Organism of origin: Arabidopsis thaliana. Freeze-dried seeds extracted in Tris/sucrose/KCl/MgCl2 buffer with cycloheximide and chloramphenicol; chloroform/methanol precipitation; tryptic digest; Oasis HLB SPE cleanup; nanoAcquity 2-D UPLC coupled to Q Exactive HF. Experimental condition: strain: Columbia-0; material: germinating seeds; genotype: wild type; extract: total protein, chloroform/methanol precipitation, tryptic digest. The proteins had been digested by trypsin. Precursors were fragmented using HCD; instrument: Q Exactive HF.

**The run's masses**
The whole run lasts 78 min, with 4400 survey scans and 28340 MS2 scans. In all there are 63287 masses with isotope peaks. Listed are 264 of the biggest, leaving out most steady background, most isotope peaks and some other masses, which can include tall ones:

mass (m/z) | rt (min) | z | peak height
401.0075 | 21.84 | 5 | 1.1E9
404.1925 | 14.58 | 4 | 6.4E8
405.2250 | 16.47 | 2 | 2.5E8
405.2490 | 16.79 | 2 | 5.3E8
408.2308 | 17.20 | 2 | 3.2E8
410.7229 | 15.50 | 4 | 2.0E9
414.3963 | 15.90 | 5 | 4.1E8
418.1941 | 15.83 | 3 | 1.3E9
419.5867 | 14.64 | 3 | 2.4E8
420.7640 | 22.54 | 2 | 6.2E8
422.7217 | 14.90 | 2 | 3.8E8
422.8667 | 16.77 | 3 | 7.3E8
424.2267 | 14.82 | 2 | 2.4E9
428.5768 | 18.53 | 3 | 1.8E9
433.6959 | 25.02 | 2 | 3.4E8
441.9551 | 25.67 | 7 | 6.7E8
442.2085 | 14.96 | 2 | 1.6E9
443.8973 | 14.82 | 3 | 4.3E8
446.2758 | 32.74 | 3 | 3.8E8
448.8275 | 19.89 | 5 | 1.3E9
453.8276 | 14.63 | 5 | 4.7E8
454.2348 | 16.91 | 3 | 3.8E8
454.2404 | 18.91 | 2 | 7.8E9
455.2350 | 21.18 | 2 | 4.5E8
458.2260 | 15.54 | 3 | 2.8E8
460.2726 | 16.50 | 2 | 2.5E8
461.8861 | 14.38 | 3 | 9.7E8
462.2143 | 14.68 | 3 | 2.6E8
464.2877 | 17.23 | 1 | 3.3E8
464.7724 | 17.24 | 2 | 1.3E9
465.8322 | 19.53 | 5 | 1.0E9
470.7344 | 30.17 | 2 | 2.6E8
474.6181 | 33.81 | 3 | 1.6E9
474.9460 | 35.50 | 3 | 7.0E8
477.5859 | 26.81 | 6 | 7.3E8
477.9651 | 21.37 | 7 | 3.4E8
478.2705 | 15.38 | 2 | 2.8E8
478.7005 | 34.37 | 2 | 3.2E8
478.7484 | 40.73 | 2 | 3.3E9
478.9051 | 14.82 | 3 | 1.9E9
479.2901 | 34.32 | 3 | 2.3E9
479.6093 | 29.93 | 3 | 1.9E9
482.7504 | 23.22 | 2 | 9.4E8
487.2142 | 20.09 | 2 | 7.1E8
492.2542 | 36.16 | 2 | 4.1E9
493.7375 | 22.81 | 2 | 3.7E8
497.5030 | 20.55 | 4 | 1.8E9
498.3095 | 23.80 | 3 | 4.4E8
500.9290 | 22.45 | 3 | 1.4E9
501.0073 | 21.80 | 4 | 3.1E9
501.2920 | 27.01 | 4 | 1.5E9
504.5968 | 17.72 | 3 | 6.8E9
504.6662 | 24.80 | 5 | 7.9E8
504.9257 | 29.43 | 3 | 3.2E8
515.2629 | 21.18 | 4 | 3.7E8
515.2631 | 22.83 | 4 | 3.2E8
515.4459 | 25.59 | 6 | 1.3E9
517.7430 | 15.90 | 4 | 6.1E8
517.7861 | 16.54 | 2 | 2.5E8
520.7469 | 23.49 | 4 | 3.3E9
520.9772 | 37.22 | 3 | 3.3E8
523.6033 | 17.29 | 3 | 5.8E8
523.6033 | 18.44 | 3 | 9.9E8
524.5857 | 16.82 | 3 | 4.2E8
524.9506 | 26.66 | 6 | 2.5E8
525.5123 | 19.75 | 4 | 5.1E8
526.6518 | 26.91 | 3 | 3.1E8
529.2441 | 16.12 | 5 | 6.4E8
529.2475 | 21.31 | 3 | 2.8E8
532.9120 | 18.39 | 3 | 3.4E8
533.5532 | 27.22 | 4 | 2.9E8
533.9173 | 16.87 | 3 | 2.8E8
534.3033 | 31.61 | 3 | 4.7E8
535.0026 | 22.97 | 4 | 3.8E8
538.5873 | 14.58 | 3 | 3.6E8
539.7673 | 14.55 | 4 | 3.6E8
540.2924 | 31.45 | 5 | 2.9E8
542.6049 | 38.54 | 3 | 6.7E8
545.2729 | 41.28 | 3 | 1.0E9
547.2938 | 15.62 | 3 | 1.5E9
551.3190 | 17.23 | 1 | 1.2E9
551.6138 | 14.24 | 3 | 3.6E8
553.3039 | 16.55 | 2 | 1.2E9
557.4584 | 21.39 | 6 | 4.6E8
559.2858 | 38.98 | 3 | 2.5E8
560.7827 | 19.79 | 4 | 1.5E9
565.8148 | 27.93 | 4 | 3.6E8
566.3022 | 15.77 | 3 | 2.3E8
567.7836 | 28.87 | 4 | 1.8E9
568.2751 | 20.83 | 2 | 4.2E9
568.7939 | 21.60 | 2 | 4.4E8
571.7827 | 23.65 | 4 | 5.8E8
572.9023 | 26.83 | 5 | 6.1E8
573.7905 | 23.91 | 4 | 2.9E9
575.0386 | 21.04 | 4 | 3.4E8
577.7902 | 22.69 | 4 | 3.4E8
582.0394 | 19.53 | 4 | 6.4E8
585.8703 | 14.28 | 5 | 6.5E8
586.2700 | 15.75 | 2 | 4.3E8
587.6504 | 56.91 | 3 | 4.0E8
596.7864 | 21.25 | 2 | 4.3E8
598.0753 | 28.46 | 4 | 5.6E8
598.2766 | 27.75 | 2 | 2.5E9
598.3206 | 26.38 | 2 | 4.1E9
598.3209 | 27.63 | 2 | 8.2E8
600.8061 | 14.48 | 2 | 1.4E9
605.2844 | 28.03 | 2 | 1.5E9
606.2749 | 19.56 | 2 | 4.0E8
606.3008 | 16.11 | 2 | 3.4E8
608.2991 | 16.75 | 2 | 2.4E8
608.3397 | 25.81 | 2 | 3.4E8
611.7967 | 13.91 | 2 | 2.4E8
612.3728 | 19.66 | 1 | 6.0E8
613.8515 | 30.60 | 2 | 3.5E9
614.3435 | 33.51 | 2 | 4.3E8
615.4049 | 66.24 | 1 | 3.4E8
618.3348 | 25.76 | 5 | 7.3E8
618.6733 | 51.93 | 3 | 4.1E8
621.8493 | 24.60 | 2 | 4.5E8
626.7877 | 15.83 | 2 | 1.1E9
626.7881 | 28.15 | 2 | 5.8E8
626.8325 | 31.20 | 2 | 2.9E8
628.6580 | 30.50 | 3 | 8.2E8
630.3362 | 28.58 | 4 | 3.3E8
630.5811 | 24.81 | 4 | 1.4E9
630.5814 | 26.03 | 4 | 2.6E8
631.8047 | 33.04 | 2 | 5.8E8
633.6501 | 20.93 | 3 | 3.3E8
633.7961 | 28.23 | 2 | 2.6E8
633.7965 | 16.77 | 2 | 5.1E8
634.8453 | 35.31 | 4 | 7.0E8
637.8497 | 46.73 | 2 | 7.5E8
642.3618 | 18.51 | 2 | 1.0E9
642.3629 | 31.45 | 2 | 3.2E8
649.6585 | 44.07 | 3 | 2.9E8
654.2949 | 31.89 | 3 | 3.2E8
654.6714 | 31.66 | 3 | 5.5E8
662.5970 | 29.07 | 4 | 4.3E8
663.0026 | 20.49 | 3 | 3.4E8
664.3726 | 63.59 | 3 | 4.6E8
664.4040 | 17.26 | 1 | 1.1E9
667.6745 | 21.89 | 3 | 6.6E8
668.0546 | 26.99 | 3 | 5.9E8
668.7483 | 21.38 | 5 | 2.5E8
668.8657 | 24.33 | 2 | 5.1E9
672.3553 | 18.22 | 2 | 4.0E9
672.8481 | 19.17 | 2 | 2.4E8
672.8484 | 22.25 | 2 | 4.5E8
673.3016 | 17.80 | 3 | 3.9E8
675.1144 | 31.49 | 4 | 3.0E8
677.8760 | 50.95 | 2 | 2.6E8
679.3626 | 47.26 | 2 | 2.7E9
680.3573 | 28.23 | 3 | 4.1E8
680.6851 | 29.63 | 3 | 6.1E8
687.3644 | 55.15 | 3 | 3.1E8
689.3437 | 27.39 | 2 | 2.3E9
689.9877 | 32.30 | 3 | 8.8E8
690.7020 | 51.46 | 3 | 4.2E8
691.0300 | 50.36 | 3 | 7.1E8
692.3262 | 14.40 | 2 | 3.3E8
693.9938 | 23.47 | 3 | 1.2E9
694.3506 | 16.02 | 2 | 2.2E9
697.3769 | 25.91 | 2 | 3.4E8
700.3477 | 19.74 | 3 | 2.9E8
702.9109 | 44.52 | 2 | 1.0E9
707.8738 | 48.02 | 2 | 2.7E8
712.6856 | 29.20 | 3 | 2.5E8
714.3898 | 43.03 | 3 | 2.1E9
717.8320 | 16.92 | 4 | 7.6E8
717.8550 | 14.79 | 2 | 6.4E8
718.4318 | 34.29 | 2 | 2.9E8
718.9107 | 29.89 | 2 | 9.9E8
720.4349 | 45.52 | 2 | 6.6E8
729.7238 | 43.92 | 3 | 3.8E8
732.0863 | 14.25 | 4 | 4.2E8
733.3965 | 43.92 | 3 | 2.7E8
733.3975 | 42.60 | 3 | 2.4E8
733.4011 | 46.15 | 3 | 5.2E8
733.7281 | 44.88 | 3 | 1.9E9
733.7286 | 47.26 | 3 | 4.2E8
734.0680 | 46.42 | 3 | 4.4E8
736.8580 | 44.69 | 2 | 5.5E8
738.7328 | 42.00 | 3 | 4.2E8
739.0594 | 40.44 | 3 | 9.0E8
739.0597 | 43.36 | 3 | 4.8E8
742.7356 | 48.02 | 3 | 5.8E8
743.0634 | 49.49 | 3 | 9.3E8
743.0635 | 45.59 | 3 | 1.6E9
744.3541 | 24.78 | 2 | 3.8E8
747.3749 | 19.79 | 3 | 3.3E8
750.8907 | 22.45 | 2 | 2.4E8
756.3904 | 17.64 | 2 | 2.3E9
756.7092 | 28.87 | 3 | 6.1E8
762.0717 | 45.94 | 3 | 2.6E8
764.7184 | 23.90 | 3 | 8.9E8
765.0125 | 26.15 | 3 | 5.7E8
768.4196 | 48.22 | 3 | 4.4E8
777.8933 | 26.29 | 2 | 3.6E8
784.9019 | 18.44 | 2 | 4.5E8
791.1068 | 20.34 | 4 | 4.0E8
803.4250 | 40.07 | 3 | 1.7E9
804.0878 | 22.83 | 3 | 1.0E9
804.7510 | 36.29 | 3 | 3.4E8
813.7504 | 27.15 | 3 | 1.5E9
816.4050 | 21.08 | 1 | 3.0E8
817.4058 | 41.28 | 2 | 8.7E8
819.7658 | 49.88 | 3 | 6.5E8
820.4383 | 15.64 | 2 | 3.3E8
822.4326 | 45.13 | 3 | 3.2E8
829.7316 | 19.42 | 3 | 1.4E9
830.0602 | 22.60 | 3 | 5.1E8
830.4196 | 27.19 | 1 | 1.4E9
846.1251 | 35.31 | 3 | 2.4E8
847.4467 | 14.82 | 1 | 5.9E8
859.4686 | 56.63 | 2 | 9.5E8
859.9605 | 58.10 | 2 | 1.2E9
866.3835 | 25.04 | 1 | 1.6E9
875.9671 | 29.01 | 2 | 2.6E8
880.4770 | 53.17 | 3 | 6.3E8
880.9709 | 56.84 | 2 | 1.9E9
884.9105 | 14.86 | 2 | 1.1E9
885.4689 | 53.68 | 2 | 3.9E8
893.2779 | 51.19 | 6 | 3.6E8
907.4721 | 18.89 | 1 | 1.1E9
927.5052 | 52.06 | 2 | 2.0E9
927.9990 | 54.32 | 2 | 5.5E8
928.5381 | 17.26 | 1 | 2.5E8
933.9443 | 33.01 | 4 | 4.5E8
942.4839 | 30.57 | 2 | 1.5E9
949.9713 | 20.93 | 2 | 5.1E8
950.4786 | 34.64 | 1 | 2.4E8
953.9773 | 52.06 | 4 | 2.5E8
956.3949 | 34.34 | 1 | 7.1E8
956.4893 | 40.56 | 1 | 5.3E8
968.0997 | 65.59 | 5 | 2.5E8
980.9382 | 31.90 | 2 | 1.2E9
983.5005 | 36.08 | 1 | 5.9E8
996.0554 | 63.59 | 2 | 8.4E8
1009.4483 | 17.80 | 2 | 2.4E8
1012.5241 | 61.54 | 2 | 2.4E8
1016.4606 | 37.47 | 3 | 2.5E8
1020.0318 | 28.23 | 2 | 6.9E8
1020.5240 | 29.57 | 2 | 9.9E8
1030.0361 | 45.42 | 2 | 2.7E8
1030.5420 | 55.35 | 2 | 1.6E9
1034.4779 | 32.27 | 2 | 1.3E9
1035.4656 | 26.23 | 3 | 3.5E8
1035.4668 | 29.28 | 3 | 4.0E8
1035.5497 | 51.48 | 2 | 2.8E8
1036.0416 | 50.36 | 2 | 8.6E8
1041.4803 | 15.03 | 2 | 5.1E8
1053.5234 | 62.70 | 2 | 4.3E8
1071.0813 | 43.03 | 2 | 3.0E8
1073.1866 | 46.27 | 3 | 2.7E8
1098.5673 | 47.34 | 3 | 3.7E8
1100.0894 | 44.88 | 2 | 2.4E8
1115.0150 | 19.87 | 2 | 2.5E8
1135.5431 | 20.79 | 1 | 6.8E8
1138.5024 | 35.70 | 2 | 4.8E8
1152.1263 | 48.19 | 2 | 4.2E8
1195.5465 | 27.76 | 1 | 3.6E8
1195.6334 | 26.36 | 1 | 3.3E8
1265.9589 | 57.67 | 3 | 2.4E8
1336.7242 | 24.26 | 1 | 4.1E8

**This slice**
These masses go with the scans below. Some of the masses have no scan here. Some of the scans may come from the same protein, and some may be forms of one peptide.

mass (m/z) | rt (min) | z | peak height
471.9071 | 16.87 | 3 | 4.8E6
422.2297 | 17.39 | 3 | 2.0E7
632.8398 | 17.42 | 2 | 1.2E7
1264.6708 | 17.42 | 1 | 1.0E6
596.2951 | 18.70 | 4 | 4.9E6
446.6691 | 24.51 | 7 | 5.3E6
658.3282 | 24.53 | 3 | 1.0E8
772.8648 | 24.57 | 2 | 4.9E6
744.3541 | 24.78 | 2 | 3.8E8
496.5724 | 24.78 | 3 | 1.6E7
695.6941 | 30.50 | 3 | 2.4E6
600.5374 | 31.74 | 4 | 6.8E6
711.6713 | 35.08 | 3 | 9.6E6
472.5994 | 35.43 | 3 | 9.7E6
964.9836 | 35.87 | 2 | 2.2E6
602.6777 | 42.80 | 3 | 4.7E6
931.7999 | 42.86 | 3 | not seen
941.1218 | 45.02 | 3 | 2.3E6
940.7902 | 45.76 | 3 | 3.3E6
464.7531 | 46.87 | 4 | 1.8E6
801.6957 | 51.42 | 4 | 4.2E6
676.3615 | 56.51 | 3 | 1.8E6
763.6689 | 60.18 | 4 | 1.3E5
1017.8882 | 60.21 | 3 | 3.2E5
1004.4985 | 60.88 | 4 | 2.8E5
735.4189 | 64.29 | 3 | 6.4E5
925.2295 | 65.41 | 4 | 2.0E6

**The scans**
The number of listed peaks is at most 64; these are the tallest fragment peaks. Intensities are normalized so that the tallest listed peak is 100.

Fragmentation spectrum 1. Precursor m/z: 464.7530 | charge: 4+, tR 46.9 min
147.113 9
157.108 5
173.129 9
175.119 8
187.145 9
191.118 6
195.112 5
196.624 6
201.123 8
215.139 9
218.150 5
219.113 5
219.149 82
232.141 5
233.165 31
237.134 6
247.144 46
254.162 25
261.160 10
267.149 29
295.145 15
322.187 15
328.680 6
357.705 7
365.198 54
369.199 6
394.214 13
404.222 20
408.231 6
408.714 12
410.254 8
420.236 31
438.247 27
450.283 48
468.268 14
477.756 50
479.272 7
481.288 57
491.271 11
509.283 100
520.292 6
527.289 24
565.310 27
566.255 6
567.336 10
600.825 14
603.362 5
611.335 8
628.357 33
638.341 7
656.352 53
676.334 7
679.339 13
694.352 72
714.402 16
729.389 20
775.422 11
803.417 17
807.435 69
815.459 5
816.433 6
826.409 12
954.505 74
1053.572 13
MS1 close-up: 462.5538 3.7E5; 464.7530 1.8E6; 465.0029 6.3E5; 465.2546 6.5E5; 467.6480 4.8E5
Proposed sequence: RPPSAFFVFLEDFRK
ID confidence: 99%
Annotated peaks:
mz,ion
147.113,y1
191.118,AF-28 internal
195.112,PP internal
219.113,AF internal
219.149,FV-28 internal
233.165,FL-28 internal
237.134,b2-17
247.144,FV internal
254.162,b2
261.160,FL internal
267.149,FF-28 internal
295.145,FF internal
328.680,b6^2
394.214,FFV internal
404.222,y6^2
410.254,a4
420.236,b4-18
438.247,b4
450.283,y3
477.756,y7^2
481.288,a5
491.271,b5-18
509.283,b5
527.289,y8^2
565.310,y4
600.825,y9^2
628.357,a6
638.341,b6-18
656.352,b6
694.352,y5
775.422,a7
803.417,b7
807.435,y6
954.505,y7
1053.572,y8

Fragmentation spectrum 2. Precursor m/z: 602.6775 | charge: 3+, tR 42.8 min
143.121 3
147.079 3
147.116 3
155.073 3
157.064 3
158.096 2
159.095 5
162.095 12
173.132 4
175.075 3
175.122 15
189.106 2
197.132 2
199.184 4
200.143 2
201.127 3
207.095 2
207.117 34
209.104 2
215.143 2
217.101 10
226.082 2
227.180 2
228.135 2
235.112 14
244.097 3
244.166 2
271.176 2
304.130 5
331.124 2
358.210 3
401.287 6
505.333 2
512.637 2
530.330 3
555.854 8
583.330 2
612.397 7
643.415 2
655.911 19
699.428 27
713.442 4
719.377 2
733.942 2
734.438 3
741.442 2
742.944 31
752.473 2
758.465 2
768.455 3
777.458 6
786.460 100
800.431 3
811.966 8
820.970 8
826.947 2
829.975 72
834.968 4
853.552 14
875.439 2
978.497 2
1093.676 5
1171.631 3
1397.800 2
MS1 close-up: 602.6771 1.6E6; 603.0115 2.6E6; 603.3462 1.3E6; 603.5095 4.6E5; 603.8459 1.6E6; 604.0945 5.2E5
Proposed sequence: FSSSSSITRPLIEILR
ID confidence: 99%
Annotated peaks:
mz,ion
271.176,y2-17
304.130,b3-18
401.287,y3
505.333,y8^2
530.330,y4
555.854,y9^2
612.397,y10^2
643.415,y5
655.911,y11^2
699.428,y12^2
733.942,y13-18^2
734.438,y13-17^2
742.944,y13^2
777.458,y14-18^2
786.460,y14^2
820.970,y15-18^2
829.975,y15^2
853.552,y7
1093.676,y9-17
Probable co-eluting peptide: KLMLNLVSDFQQNKPLALNPK (4+), giving y2 244.166, y3 358.210, b6 713.442, y7 752.473, y12 1397.800

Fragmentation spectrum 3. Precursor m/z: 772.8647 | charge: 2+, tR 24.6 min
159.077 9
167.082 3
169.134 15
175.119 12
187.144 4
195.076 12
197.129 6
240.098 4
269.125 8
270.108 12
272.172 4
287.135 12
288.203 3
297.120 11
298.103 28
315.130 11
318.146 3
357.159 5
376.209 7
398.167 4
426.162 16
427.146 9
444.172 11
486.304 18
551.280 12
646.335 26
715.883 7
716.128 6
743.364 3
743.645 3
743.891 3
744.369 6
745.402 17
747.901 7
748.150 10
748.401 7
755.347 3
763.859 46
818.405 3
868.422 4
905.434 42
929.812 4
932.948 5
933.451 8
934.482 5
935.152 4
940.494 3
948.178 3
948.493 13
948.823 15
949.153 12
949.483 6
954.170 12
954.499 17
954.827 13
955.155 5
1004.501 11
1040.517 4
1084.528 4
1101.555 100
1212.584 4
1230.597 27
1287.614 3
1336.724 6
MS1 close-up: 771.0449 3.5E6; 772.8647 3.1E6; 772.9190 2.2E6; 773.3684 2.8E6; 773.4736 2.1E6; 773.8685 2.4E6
Proposed sequence: QE[+57.0215]EPVC[+57.0215]VC[+57.0215]PTLR
ID confidence: 70%
Other candidates: [+57.0215]-QEEPVC[+57.0215]VC[+57.0215]PTLR (prob. 5%)
The fragments leave the site open.
Annotated peaks (first sequence):
mz,ion
169.134,PV-28 internal
175.119,y1
197.129,PV internal
287.135,a2
288.203,y2
297.120,b2-18
298.103,b2-17
315.130,b2
357.159,PVC[+57.0215] internal
426.162,b3-18
427.146,b3-17
444.172,b3
486.304,y4
551.280,y9^2
646.335,y5
745.402,y6
763.859,precursor-18^2
905.434,y7
1004.501,y8
1084.528,y9-17
1101.555,y9
1212.584,y10-18
1230.597,y10

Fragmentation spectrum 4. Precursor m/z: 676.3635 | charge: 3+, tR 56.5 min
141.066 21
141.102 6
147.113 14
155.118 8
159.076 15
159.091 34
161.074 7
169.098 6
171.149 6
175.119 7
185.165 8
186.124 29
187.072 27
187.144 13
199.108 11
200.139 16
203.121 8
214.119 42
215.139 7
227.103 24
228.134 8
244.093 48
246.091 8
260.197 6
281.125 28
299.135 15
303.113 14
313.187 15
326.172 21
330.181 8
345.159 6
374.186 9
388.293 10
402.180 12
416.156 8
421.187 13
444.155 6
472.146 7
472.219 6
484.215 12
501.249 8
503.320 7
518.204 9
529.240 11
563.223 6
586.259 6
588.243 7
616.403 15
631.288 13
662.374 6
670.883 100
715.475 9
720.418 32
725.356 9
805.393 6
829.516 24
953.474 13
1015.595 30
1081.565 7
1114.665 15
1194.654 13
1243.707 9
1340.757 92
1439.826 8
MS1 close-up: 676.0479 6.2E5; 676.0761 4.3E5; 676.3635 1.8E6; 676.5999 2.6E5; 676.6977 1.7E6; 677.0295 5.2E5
Proposed sequence: ADGMNVVPEVWNVLDKIK
ID confidence: 99%
Annotated peaks:
mz,ion
147.113,y1
159.076,a2
159.091,Imm-W
186.124,NV-28 internal
187.072,b2
199.108,PE-28 internal
214.119,NV internal
227.103,PE internal
244.093,b3
246.091,MN internal
260.197,y2
303.113,GMN internal
313.187,NVV internal
326.172,VPE internal
345.159,MNV internal
388.293,y3
402.180,GMNV internal
472.146,b5-17
503.320,y4
529.240,EVWN internal
588.243,b6
616.403,y5
662.374,y11-17^2
670.883,y11^2
715.475,y6
720.418,y12^2
829.516,y7
1015.595,y8
1114.665,y9
1243.707,y10
1340.757,y11
1439.826,y12

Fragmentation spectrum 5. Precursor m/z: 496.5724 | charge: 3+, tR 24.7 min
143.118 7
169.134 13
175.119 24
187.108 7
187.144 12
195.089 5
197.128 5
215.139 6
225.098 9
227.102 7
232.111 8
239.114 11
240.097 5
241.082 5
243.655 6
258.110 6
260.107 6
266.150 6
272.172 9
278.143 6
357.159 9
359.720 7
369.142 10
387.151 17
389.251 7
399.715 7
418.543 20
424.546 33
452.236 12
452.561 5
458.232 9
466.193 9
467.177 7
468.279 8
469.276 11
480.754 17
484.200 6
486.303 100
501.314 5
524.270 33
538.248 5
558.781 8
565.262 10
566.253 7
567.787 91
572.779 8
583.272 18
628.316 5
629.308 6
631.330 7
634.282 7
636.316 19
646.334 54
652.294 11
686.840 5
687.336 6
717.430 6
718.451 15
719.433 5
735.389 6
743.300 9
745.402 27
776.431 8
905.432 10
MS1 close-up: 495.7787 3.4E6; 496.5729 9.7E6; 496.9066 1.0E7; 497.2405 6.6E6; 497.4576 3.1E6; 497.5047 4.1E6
Proposed sequence: QEEPVC[+57.0215]VC[+57.0215]PTLR
ID confidence: 99%
Annotated peaks:
mz,ion
169.134,PV-28 internal
175.119,y1
187.144,TL-28 internal
197.128,PV internal
215.139,TL internal
227.102,EP internal
232.111,VC[+57.0215]-28 internal
240.097,b2-18
241.082,b2-17
243.655,y4^2
258.110,b2
260.107,VC[+57.0215] internal
357.159,PVC[+57.0215] internal
369.142,b3-18
387.151,b3
389.251,y3
466.193,b4-18
467.177,b4-17
469.276,y4-17
484.200,b4
486.303,y4
565.262,b5-18
583.272,b5
629.308,y5-17
646.334,y5
743.300,b6
745.402,y6
905.432,y7

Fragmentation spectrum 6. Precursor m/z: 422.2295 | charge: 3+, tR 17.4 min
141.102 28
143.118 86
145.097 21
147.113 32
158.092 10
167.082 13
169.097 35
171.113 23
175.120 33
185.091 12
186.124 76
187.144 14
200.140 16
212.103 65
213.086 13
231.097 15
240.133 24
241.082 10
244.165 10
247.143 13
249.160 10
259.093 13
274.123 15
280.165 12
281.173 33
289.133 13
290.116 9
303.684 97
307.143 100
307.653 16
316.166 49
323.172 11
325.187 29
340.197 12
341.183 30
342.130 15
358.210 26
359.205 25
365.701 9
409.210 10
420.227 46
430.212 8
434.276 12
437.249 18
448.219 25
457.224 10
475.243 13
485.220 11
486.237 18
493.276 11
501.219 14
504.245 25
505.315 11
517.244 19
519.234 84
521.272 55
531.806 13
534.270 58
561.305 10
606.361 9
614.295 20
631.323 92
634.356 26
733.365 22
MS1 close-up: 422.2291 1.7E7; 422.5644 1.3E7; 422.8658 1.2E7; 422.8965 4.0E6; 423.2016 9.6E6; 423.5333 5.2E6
Proposed sequence: [+57.0215]-TAKYLPNIC[+57.0215]K
ID confidence: 65%
Other candidates: TAK[+57.0215]YLPNIC[+57.0215]K (prob. 10%)
The fragments leave the site open.
Annotated peaks (first sequence):
mz,ion
147.113,y1
212.103,b2-18
289.133,y2-18
290.116,y2-17
307.143,y2
307.653,y5-17^2
316.166,y5^2
325.187,LPN internal
340.197,b3-18
341.183,b3-17
358.210,b3
420.227,y3
485.220,PNIC[+57.0215] internal
493.276,a4
504.245,b4-17
517.244,y4-17
521.272,b4
534.270,y4
606.361,a5
614.295,y5-17
631.323,y5
634.356,b5

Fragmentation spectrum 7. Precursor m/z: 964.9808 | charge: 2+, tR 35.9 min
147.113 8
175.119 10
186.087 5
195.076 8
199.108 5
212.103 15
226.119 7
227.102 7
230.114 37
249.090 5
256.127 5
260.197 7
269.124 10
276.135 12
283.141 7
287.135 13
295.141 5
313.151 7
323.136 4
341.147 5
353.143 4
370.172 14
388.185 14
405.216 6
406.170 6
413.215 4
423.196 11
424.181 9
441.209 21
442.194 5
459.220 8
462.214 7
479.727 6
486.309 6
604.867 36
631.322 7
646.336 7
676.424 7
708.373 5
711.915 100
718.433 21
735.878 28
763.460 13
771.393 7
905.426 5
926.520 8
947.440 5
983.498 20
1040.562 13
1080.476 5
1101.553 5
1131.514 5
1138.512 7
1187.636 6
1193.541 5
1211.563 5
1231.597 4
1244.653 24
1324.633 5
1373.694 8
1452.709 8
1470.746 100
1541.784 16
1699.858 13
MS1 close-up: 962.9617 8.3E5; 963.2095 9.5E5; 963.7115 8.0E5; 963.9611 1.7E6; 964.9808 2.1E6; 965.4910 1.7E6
Proposed sequence: TQGTAPEGFNYSTTTLLK
ID confidence: 90%
Annotated peaks:
mz,ion
147.113,y1
186.087,QG internal
199.108,PE-28 internal
212.103,b2-18
227.102,PE internal
230.114,b2
260.197,y2
269.124,b3-18
287.135,b3
370.172,b4-18
388.185,b4
441.209,b5-18
442.194,b5-17
459.220,b5
676.424,y6
735.878,y13^2
763.460,y7
771.393,y14^2
926.520,y8
1040.562,y9
1187.636,y10
1244.653,y11
1373.694,y12
1470.746,y13
1541.784,y14
1699.858,y16

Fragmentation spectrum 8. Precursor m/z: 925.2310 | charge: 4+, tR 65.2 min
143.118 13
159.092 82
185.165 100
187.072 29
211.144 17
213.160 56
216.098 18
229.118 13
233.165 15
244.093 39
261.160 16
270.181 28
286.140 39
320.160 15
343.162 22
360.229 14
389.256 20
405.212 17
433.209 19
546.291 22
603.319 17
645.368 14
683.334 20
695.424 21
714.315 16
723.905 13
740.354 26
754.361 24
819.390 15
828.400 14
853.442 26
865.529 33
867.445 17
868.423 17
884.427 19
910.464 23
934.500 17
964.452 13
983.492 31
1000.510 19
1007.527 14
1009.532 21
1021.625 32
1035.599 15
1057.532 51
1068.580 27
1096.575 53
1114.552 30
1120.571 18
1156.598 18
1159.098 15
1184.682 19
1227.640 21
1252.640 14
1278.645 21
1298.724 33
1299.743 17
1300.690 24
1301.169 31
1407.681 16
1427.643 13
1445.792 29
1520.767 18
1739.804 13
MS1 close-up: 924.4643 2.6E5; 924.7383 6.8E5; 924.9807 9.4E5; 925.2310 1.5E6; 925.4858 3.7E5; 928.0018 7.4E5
Proposed sequence: IVSDRN[+0.9840]PSNLPWGELGIDLVIEGTGVFVDRDGAGK with an M+1 precursor
ID confidence: 40%
Other candidates: IVSDRNPSN[+0.9840]LPWGELGIDLVIEGTGVFVDRDGAGK with an M+1 precursor (prob. 35%)
Annotated peaks (first sequence):
mz,ion
159.092,Imm-W
185.165,a2
213.160,b2
216.098,GTG internal
244.093,DGA internal
286.140,GID internal
405.212,TGVF internal
603.319,y6
867.445,y25^3
1000.510,y20-18^2
1009.532,y20^2
1120.571,y11
1159.098,y23^2
1278.645,y13
1300.690,y25^2
1407.681,y14
1520.767,y15

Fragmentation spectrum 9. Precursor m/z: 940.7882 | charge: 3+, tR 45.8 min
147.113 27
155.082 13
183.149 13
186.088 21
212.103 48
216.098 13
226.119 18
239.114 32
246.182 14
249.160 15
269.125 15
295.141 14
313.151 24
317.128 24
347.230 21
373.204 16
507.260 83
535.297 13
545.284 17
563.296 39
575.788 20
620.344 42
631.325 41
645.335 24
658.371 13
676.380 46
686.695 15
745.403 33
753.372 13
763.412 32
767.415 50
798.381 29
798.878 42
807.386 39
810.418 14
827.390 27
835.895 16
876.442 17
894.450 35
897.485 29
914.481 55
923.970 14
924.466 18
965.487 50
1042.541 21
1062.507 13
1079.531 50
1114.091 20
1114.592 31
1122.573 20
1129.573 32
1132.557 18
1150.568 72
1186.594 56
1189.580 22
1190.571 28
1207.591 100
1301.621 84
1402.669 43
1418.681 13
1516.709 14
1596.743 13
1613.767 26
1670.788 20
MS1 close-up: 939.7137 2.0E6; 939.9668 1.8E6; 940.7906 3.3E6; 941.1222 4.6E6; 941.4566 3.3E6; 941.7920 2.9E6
Proposed sequence: HTGPGILSMANAGPNTN[+0.9840]GSQFFIC[+57.0215]TVK
ID confidence: 99%
Annotated peaks:
mz,ion
147.113,y1
155.082,GP internal
186.088,AN internal
212.103,PN internal
216.098,NT internal
226.119,AGP internal
239.114,b2
246.182,y2
269.125,GPN internal
295.141,PNT-18 internal
313.151,PNT internal
317.128,MAN internal
347.230,y3
373.204,b8-18^2
507.260,y4
535.297,a6
545.284,b6-18
563.296,b6
575.788,b12^2
620.344,y5
658.371,b7-18
676.380,b7
745.403,b8-18
763.412,b8
767.415,y6
798.381,y14-18^2
798.878,y14-17^2
807.386,y14^2
827.390,y15-17^2
835.895,y15^2
876.442,b9-18
894.450,b9
914.481,y7
965.487,b10
1042.541,y8
1062.507,b11-17
1079.531,b11
1122.573,a12
1129.573,y9
1132.557,b12-18
1150.568,b12
1186.594,y10
1189.580,b13-18
1190.571,b13-17
1207.591,b13
1301.621,y11
1402.669,y12
1418.681,b15
1516.709,y13
1596.743,y14-17
1613.767,y14
1670.788,y15

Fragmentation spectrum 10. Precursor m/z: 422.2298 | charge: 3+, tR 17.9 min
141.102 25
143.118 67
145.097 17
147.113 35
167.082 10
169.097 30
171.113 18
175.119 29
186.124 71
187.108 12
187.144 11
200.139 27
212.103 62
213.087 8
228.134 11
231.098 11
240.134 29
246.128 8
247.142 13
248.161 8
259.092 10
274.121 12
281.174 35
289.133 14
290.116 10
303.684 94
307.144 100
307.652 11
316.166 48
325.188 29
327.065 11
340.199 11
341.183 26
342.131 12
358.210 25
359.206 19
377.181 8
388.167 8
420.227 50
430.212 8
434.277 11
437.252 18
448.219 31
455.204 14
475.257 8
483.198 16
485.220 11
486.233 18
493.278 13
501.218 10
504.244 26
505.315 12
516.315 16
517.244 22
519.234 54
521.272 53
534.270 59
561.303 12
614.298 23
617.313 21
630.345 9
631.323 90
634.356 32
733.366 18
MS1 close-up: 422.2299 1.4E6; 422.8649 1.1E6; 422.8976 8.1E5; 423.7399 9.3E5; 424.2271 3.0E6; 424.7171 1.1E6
Proposed sequence: [+57.0215]-TAKYLPNIC[+57.0215]K
ID confidence: 60%
Other candidates: TAK[+57.0215]YLPNIC[+57.0215]K (prob. 10%)
The fragments leave the site open.
Annotated peaks (first sequence):
mz,ion
147.113,y1
200.139,AK internal
212.103,b2-18
228.134,NI internal
246.128,IC[+57.0215]-28 internal
274.121,IC[+57.0215] internal
289.133,y2-18
290.116,y2-17
307.144,y2
307.652,y5-17^2
316.166,y5^2
325.188,LPN internal
340.199,b3-18
341.183,b3-17
358.210,b3
388.167,NIC[+57.0215] internal
420.227,y3
485.220,PNIC[+57.0215] internal
493.278,a4
504.244,b4-17
517.244,y4-17
521.272,b4
534.270,y4
614.298,y5-17
631.323,y5
634.356,b5

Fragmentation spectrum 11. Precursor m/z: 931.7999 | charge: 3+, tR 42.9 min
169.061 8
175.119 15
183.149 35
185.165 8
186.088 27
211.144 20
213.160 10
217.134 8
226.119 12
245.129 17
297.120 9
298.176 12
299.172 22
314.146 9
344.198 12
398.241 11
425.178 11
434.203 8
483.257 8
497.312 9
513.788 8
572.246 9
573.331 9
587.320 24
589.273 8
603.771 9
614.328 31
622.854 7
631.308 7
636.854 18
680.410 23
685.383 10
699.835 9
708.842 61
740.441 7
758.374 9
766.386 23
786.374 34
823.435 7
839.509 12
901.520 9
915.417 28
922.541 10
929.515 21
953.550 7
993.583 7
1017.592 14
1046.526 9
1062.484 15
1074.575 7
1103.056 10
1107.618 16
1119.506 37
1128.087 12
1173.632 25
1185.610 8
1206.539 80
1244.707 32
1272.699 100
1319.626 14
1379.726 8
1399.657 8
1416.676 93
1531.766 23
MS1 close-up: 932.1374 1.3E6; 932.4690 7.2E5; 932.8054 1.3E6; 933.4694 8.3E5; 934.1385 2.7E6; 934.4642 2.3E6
Proposed sequence: none found

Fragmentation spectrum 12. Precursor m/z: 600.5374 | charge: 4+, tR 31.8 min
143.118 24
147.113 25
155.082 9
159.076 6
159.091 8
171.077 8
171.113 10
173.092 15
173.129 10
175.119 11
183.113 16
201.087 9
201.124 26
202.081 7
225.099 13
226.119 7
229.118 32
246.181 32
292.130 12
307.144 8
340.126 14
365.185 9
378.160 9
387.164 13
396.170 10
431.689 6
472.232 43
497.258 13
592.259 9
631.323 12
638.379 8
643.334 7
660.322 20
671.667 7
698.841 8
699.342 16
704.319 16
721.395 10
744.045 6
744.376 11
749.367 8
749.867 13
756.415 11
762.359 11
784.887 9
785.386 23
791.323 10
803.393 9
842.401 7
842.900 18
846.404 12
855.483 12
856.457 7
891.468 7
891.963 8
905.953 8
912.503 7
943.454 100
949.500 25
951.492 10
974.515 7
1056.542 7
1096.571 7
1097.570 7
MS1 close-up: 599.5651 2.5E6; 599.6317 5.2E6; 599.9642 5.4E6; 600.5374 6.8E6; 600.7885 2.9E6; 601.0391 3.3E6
Proposed sequence: SHDPPSTSAATSGFIPWYHANR
ID confidence: 90%
Annotated peaks:
mz,ion
159.091,Imm-W
175.119,y1
225.099,b2
292.130,SGF internal
340.126,b3
396.170,b8-18^2
431.689,b9-18^2
472.232,y7^2
497.258,y4
660.322,y5
846.404,y6
943.454,y7
1056.542,y8

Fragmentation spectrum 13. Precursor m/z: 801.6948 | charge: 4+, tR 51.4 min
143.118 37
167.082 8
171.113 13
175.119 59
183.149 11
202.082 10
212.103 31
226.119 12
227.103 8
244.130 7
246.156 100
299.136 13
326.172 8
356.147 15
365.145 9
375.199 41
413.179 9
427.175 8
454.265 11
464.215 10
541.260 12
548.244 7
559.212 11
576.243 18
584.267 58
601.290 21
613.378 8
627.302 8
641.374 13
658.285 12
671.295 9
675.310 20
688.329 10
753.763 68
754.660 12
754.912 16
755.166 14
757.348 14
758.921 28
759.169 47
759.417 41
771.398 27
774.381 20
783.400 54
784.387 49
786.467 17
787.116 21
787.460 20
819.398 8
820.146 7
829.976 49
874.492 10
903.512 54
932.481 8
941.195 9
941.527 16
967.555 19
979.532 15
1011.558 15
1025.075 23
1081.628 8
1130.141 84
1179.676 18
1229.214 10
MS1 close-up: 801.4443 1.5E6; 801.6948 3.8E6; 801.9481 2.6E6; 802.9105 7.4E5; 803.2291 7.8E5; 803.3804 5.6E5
Proposed sequence: AVPNSNYVVPIDKFSSSSSITRPLIEILR with an M+1 precursor
ID confidence: 50%
Other candidates: AVPNSN[+0.9840]YVVPIDKFSSSSSITRPLIEILR (prob. 25%); AVPN[+0.9840]SNYVVPIDKFSSSSSITRPLIEILR (prob. 15%)
The 1 Da shift has two readings: isotope or deamidation.
Annotated peaks (first sequence):
mz,ion
143.118,a2
171.113,b2
175.119,y1
299.136,PNS internal
326.172,PID internal
365.145,SNY internal
413.179,PNSN internal
454.265,PIDK internal
464.215,SNYV internal
576.243,PNSNY internal
675.310,PNSNYV internal
753.763,y20^3
758.921,y27^4
759.169,y27^4 13C
759.417,y27^4 13C2
786.467,y14^2
829.976,y15^2
903.512,y16^2
941.195,y25^3
941.527,y25^3 13C
967.555,y17^2
1011.558,y27^3
1025.075,y18^2
1081.628,y19^2
1130.141,y20^2
1179.676,y21^2
1229.214,y22^2

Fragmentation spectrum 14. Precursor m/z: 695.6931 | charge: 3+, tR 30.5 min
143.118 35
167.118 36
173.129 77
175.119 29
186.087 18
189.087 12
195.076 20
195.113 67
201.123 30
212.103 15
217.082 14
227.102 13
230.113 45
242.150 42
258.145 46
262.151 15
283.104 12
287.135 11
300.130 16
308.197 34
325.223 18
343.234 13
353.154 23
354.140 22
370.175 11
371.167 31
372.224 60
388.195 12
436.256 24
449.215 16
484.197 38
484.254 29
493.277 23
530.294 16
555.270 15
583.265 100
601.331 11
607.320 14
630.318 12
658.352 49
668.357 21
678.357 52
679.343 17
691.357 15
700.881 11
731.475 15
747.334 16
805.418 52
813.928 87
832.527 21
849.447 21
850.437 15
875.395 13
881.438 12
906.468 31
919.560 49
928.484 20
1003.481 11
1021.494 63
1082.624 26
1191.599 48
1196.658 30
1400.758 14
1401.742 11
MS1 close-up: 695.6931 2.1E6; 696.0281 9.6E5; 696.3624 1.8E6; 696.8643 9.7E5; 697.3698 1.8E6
Compared with scan 7, the neutral mass is about 156.11 Da heavier. Shared peaks include that scan's b2 and b3. Moved by the same mass: that scan's y6 to 832.527 (y7 here), y7 to 919.560 (y8 here), y8 to 1082.624 (y9 here), y9 to 1196.658 (y10 here), y11 to 1400.758 (y12 here).
Proposed sequence: TQGTAPEGFNYSTTTLLKR
ID confidence: 99%
Annotated peaks:
mz,ion
175.119,y1
212.103,b2-18
230.113,b2
287.135,b3
370.175,b4-18
700.881,y12^2
731.475,y6
805.418,y14-17^2
813.928,y14^2
832.527,y7
849.447,y15^2
919.560,y8
928.484,y17^2
1082.624,y9
1196.658,y10
1400.758,y12
Probable co-eluting peptide: SIGIDTFGASAPAGK (2+), giving b2 201.123, b3 258.145, y4 372.224, y6 530.294, y7 601.331, y8 658.352, y10 906.468, y11 1021.494, y13 1191.599

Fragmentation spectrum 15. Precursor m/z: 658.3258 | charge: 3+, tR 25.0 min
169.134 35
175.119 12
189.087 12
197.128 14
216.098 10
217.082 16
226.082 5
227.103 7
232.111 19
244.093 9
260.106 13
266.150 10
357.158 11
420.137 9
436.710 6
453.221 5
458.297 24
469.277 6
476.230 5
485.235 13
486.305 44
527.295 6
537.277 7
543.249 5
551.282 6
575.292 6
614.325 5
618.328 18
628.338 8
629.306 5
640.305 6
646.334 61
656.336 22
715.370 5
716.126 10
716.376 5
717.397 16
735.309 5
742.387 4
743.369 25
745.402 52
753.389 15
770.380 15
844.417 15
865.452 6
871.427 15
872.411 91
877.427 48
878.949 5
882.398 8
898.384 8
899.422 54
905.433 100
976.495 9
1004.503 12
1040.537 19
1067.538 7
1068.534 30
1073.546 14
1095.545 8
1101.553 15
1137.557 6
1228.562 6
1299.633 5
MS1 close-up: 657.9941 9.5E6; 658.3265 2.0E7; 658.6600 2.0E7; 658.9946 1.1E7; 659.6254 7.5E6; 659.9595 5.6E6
Compared with scan 5, this peptide measures about 485.26 Da heavier. Shared peaks include scan 5's y1, y4, y5, y6 and y7. Moved by the same mass: that scan's b2 to 743.369 (b6 here), b3 to 872.411 (b7 here), b5 to 1068.534 (b9 here), b6 to 1228.562 (b10 here).
Proposed sequence: SELRQEEPVC[+57.0215]VC[+57.0215]PTLR
ID confidence: 99%
Annotated peaks:
mz,ion
169.134,PV-28 internal
175.119,y1
189.087,a2
197.128,PV internal
217.082,b2
227.103,EP internal
232.111,VC[+57.0215]-28 internal
260.106,VC[+57.0215] internal
357.158,PVC[+57.0215] internal
420.137,C[+57.0215]VC[+57.0215] internal
436.710,b7^2
453.221,y7^2
469.277,y4-17
476.230,b8-18^2
485.235,b8^2
486.305,y4
527.295,ELRQ internal
543.249,RQEE internal
551.282,y9^2
614.325,b5
629.306,y5-17
646.334,y5
715.370,a6
743.369,b6
745.402,y6
844.417,a7
872.411,b7
878.949,y14^2
905.433,y7
1004.503,y8
1040.537,a9
1068.534,b9
1101.553,y9
1228.562,b10

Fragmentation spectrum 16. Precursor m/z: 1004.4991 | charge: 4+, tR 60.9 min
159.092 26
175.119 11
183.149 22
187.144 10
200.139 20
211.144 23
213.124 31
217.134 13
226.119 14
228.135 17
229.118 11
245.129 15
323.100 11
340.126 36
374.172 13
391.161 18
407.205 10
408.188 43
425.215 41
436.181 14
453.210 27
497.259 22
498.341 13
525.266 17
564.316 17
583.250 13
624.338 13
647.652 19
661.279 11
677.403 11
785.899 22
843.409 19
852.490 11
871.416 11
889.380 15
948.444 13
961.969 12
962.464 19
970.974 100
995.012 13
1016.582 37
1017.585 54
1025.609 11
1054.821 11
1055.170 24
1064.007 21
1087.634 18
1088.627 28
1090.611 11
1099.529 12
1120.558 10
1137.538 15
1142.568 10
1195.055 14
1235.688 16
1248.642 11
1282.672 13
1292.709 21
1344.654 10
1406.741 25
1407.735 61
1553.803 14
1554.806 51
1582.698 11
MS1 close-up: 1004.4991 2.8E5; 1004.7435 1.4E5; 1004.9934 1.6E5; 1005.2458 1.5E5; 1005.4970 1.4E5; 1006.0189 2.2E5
Proposed sequence: GVSIDGLPLPFETGEIDFGEPGTN[+0.9840]GQHSFYQLIHQGR with an M+1 precursor
ID confidence: 90%
Annotated peaks:
mz,ion
175.119,y1
226.119,b3-18
374.172,PFE internal
497.259,y4
624.338,b7-18
647.652,y17^3
661.279,PFETGE internal
785.899,y13^2
843.409,y14^2
852.490,b9
961.969,y17-18^2
962.464,y17-17^2
970.974,y17^2
1054.821,y28^3
1064.007,y19^2
1137.538,y20^2
1195.055,y21^2
1248.642,y10

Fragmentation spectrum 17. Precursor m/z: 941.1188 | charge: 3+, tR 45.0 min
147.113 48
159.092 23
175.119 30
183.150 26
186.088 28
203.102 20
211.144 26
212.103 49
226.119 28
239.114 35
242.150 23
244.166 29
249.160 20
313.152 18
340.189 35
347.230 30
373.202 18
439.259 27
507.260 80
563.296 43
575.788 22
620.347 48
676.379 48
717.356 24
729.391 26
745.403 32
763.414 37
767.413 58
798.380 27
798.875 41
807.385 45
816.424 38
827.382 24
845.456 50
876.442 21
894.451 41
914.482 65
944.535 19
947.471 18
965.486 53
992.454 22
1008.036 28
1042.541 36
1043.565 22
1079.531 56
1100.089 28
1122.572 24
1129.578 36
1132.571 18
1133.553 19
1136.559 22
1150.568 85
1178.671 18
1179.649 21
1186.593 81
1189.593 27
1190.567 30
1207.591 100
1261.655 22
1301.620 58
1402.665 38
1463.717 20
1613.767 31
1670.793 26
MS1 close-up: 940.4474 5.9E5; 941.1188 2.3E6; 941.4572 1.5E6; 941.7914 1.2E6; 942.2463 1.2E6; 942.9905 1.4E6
Proposed sequence: HTGPGILSMANAGPNTN[+0.9840]GSQFFIC[+57.0215]TVK with an M+1 precursor
ID confidence: 90%
Annotated peaks:
mz,ion
147.113,y1
186.088,AN internal
212.103,PN internal
226.119,AGP internal
239.114,b2
313.152,PNT internal
347.230,y3
373.202,b8-18^2
507.260,y4
563.296,b6
575.788,b12^2
620.347,y5
676.379,b7
745.403,b8-18
763.414,b8
767.413,y6
798.380,y14-18^2
798.875,y14-17^2
807.385,y14^2
827.382,y15-17^2
876.442,b9-18
894.451,b9
914.482,y7
947.471,b10-18
965.486,b10
1042.541,y8
1079.531,b11
1122.572,a12
1129.578,y9
1150.568,b12
1186.593,y10
1190.567,b13-17
1207.591,b13
1301.620,y11
1402.665,y12
1613.767,y14
1670.793,y15

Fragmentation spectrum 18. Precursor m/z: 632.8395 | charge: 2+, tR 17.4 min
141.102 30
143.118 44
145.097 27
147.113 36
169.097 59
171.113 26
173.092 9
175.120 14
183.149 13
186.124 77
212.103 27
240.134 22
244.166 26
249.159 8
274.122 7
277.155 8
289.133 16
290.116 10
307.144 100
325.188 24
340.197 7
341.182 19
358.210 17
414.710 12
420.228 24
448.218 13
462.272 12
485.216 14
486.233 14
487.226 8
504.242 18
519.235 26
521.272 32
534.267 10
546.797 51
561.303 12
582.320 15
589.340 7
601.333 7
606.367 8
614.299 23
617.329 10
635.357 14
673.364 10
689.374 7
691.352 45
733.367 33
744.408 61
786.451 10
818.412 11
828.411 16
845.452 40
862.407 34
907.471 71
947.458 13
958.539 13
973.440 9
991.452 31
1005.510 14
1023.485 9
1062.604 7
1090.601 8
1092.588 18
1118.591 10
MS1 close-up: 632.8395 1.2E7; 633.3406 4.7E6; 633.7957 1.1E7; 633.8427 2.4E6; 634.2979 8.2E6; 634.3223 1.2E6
Proposed sequence: TAK[+57.0215]YLPNIC[+57.0215]K
ID confidence: 90%
Annotated peaks:
mz,ion
145.097,a2
147.113,y1
173.092,b2
212.103,PN internal
249.159,YL-28 internal
274.122,IC[+57.0215] internal
277.155,YL internal
289.133,y2-18
290.116,y2-17
307.144,y2
325.188,LPN internal
340.197,b3-18
341.182,b3-17
358.210,b3
420.228,y3
462.272,K[+57.0215]YL internal
485.216,PNIC[+57.0215] internal
504.242,b4-17
521.272,b4
534.267,y4
546.797,y8^2
582.320,y9^2
614.299,y5-17
617.329,b5-17
744.408,y6
845.452,b7
907.471,y7
958.539,b8
1092.588,y8

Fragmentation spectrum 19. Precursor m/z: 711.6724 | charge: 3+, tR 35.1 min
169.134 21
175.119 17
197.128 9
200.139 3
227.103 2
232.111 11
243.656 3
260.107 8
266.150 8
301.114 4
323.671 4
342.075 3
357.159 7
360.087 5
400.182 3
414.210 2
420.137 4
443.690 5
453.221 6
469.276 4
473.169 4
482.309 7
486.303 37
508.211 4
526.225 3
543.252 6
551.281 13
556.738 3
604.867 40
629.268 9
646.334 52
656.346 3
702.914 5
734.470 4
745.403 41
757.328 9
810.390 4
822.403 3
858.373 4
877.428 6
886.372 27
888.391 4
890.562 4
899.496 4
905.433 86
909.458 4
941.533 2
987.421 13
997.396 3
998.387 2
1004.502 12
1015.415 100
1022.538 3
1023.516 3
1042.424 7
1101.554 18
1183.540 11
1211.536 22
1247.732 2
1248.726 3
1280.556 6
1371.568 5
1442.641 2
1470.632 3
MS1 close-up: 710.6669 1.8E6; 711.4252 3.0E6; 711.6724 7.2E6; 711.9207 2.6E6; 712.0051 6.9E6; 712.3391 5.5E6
Relative to scan 15, the neutral mass is about 160.04 Da heavier. Recurring here: scan 15's y4, y5, y6, y7, y7^2, y8, y9 and y9^2.
Proposed sequence: C[+57.0215]SELRQEEPVC[+57.0215]VC[+57.0215]PTLR
ID confidence: 99%
Annotated peaks:
mz,ion
169.134,PV-28 internal
175.119,y1
197.128,PV internal
227.103,EP internal
232.111,VC[+57.0215]-28 internal
243.656,y4^2
260.107,VC[+57.0215] internal
323.671,y5^2
357.159,PVC[+57.0215] internal
414.210,RQE internal
420.137,C[+57.0215]VC[+57.0215] internal
443.690,b7-17^2
453.221,y7^2
469.276,y4-17
486.303,y4
508.211,b8-17^2
543.252,RQEE internal
551.281,y9^2
556.738,b9-17^2
629.268,b5-17
646.334,y5
745.403,y6
757.328,b6-17
822.403,y13^2
886.372,b7-17
905.433,y7
1004.502,y8
1015.415,b8-17
1101.554,y9
1211.536,b10-17
1371.568,b11-17
1470.632,b12-17

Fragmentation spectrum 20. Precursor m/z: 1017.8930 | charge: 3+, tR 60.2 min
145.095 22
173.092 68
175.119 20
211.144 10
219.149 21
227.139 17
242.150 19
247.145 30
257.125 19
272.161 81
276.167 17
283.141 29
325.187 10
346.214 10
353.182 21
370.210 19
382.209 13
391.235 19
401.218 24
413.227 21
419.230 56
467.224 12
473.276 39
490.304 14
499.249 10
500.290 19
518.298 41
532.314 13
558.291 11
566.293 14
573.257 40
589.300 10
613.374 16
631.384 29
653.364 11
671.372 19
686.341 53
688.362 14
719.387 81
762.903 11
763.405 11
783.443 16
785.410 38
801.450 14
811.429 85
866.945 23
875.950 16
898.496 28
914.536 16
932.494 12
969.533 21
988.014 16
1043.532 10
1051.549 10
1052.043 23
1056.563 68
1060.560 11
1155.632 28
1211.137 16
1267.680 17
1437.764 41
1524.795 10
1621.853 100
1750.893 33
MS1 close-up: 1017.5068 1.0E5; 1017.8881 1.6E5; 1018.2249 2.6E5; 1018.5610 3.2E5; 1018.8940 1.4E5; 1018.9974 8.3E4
Proposed sequence: TAVFVLSTLQQIEPSPGQVSALVLC[+57.0215]HTR
ID confidence: 90%
Annotated peaks:
mz,ion
145.095,a2
173.092,b2
175.119,y1
219.149,VF-28 internal
242.150,LQ internal
247.145,VF internal
257.125,QQ internal
272.161,b3
276.167,y2
283.141,PGQ internal
346.214,VFV internal
370.210,LQQ internal
382.209,PGQV internal
391.235,a4
401.218,b4-18
413.227,y3
419.230,b4
467.224,PSPGQ internal
490.304,a5
499.249,QQIE internal
500.290,b5-18
518.298,b5
566.293,PSPGQV internal
573.257,y4
613.374,b6-18
631.384,b6
686.341,y5
719.387,y13^2
762.903,y14^2
763.405,y14^2 13C
785.410,y6
801.450,b8-18
811.429,y15^2
866.945,y16-18^2
875.950,y16^2
898.496,y7
914.536,b9-18
932.494,y17^2
969.533,y8
988.014,y18-17^2
1051.549,y19-18^2
1052.043,y19-17^2
1056.563,y9
1060.560,y19^2
1155.632,y10
1211.137,y22^2
1267.680,y23^2
1437.764,y13
1524.795,y14
1621.853,y15
1750.893,y16

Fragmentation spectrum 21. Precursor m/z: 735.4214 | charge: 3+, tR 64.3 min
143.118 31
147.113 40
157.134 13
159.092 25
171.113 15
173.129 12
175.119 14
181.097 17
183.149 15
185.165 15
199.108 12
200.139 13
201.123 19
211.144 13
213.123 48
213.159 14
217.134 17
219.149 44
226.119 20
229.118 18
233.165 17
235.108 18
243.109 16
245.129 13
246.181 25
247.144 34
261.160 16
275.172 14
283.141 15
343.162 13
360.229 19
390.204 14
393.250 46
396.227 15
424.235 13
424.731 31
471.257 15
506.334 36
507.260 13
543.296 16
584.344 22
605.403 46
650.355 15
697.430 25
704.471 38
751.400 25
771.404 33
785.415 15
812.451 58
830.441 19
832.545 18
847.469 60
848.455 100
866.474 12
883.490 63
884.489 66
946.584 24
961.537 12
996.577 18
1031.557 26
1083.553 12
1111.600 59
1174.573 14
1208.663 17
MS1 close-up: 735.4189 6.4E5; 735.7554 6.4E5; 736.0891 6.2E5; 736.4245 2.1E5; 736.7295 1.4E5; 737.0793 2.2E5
Proposed sequence: KLNDLLDALDFNQVVIFVK
ID confidence: 99%
Annotated peaks:
mz,ion
147.113,y1
246.181,y2
343.162,LND internal
360.229,VIF internal
393.250,y3
471.257,b4
506.334,y4
584.344,b5
605.403,y5
697.430,b6
704.471,y6
812.451,b7
883.490,b8
884.489,b8 13C
996.577,b9
1111.600,b10
1208.663,y10

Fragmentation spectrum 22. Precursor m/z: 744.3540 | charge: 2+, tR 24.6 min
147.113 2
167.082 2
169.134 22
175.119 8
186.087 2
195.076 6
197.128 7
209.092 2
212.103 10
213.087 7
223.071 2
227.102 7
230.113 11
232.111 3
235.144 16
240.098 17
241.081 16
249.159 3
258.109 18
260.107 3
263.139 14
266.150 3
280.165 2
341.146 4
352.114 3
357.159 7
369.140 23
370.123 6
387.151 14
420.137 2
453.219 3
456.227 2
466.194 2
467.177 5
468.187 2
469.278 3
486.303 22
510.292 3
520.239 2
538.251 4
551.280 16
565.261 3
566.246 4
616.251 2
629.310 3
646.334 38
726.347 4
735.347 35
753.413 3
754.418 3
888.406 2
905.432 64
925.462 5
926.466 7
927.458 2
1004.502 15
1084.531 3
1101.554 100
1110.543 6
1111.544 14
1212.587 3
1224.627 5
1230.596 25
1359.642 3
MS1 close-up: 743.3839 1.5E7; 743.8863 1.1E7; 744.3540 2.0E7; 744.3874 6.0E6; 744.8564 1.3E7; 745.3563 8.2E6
Same neutral mass as scan 5, in a different charge state and at about the same time. The peaks in common include that scan's b2, b3, y1, y4, y5 and y7.
Proposed sequence: QEEPVC[+57.0215]VC[+57.0215]PTLR
ID confidence: 99%
Annotated peaks:
mz,ion
169.134,PV-28 internal
175.119,y1
197.128,PV internal
209.092,EP-18 internal
227.102,EP internal
230.113,a2
232.111,VC[+57.0215]-28 internal
240.098,b2-18
241.081,b2-17
258.109,b2
260.107,VC[+57.0215] internal
357.159,PVC[+57.0215] internal
369.140,b3-18
370.123,b3-17
387.151,b3
420.137,C[+57.0215]VC[+57.0215] internal
453.219,y7^2
456.227,PVC[+57.0215]V internal
466.194,b4-18
467.177,b4-17
469.278,y4-17
486.303,y4
551.280,y9^2
565.261,b5-18
566.246,b5-17
629.310,y5-17
646.334,y5
735.347,precursor-18^2
888.406,y7-17
905.432,y7
1004.502,y8
1084.531,y9-17
1101.554,y9
1212.587,y10-18
1230.596,y10
1359.642,y11
Probable co-eluting peptide: VYIGQGDSGVTYVK (2+), giving y1 147.113, b2 263.139, y4 510.292, y7 753.413, y9 925.462, y11 1110.543

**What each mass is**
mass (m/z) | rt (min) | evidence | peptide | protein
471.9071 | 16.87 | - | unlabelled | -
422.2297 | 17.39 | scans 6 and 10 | [+57.0215]-TAKYLPNIC[+57.0215]K (uncertain) | AT2S2, if the peptide is right
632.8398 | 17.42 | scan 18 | TAK[+57.0215]YLPNIC[+57.0215]K | AT2S2
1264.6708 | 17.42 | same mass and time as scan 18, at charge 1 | TAK[+57.0215]YLPNIC[+57.0215]K | AT2S2
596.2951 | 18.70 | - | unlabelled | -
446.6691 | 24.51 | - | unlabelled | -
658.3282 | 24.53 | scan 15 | SELRQEEPVC[+57.0215]VC[+57.0215]PTLR | AT2S2 (or a close relative)
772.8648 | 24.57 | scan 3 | QE[+57.0215]EPVC[+57.0215]VC[+57.0215]PTLR (uncertain) | AT2S2 (or a close relative), if the peptide is right
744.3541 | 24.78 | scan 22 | QEEPVC[+57.0215]VC[+57.0215]PTLR | AT2S2 (or a close relative)
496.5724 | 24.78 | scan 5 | QEEPVC[+57.0215]VC[+57.0215]PTLR | AT2S2 (or a close relative)
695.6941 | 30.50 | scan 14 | TQGTAPEGFNYSTTTLLKR | PGIC
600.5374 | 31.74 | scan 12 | SHDPPSTSAATSGFIPWYHANR | RAD52-2
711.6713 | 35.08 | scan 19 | C[+57.0215]SELRQEEPVC[+57.0215]VC[+57.0215]PTLR | AT2S2 (or a close relative)
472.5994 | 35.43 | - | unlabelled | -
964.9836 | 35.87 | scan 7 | TQGTAPEGFNYSTTTLLK | PGIC
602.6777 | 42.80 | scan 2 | FSSSSSITRPLIEILR | RAD52-2
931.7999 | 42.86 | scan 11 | unlabelled | -
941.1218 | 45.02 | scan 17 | HTGPGILSMANAGPNTN[+0.9840]GSQFFIC[+57.0215]TVK with an M+1 precursor | CYP20-3
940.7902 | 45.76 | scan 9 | HTGPGILSMANAGPNTN[+0.9840]GSQFFIC[+57.0215]TVK | CYP20-3
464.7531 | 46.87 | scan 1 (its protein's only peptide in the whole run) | RPPSAFFVFLEDFRK | HMGB4 (rests on one peptide)
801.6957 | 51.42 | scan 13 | AVPNSNYVVPIDKFSSSSSITRPLIEILR with an M+1 precursor (uncertain) | RAD52-2
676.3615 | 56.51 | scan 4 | ADGMNVVPEVWNVLDKIK | PGIC
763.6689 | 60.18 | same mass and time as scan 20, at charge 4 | TAVFVLSTLQQIEPSPGQVSALVLC[+57.0215]HTR | RH56
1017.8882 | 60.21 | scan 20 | TAVFVLSTLQQIEPSPGQVSALVLC[+57.0215]HTR | RH56
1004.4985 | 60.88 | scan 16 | GVSIDGLPLPFETGEIDFGEPGTN[+0.9840]GQHSFYQLIHQGR with an M+1 precursor | PGIC
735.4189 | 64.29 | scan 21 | KLNDLLDALDFNQVVIFVK | RH56 (or a close relative)
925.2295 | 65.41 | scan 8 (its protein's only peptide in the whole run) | IVSDRN[+0.9840]PSNLPWGELGIDLVIEGTGVFVDRDGAGK with an M+1 precursor (only a guess) | GAPA2, if the peptide is right (rests on one peptide)

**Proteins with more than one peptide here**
- Scans 2, 12 and 13: 3 peptides of DNA repair RAD52-like protein 2, chloroplastic (RAD52-2, Q9FIJ4). These scans cover residues 55-83 and 96-117 of its 199 residues.
- Scans 4, 7, 14 and 16: 4 peptides of Glucose-6-phosphate isomerase, cytosolic (PGIC, P34795). These scans cover residues 111-128, 366-402 and 532-550 of its 560 residues.
- Scans 5, 15, 18, 19 and 22: 4 peptides of 2S seed storage protein 2 (AT2S2, P15458). These scans cover residues 103-119 and 142-151 of its 170 residues. 3 of the peptides could also come from a close relative. Scans 3, 6 and 10 may belong here too.
- Scans 20 and 21: 2 peptides of DEAD-box ATP-dependent RNA helicase 56 (RH56, Q9LFN6). These scans cover residues 97-124 and 278-296 of its 427 residues. 1 of the peptides could also come from a close relative.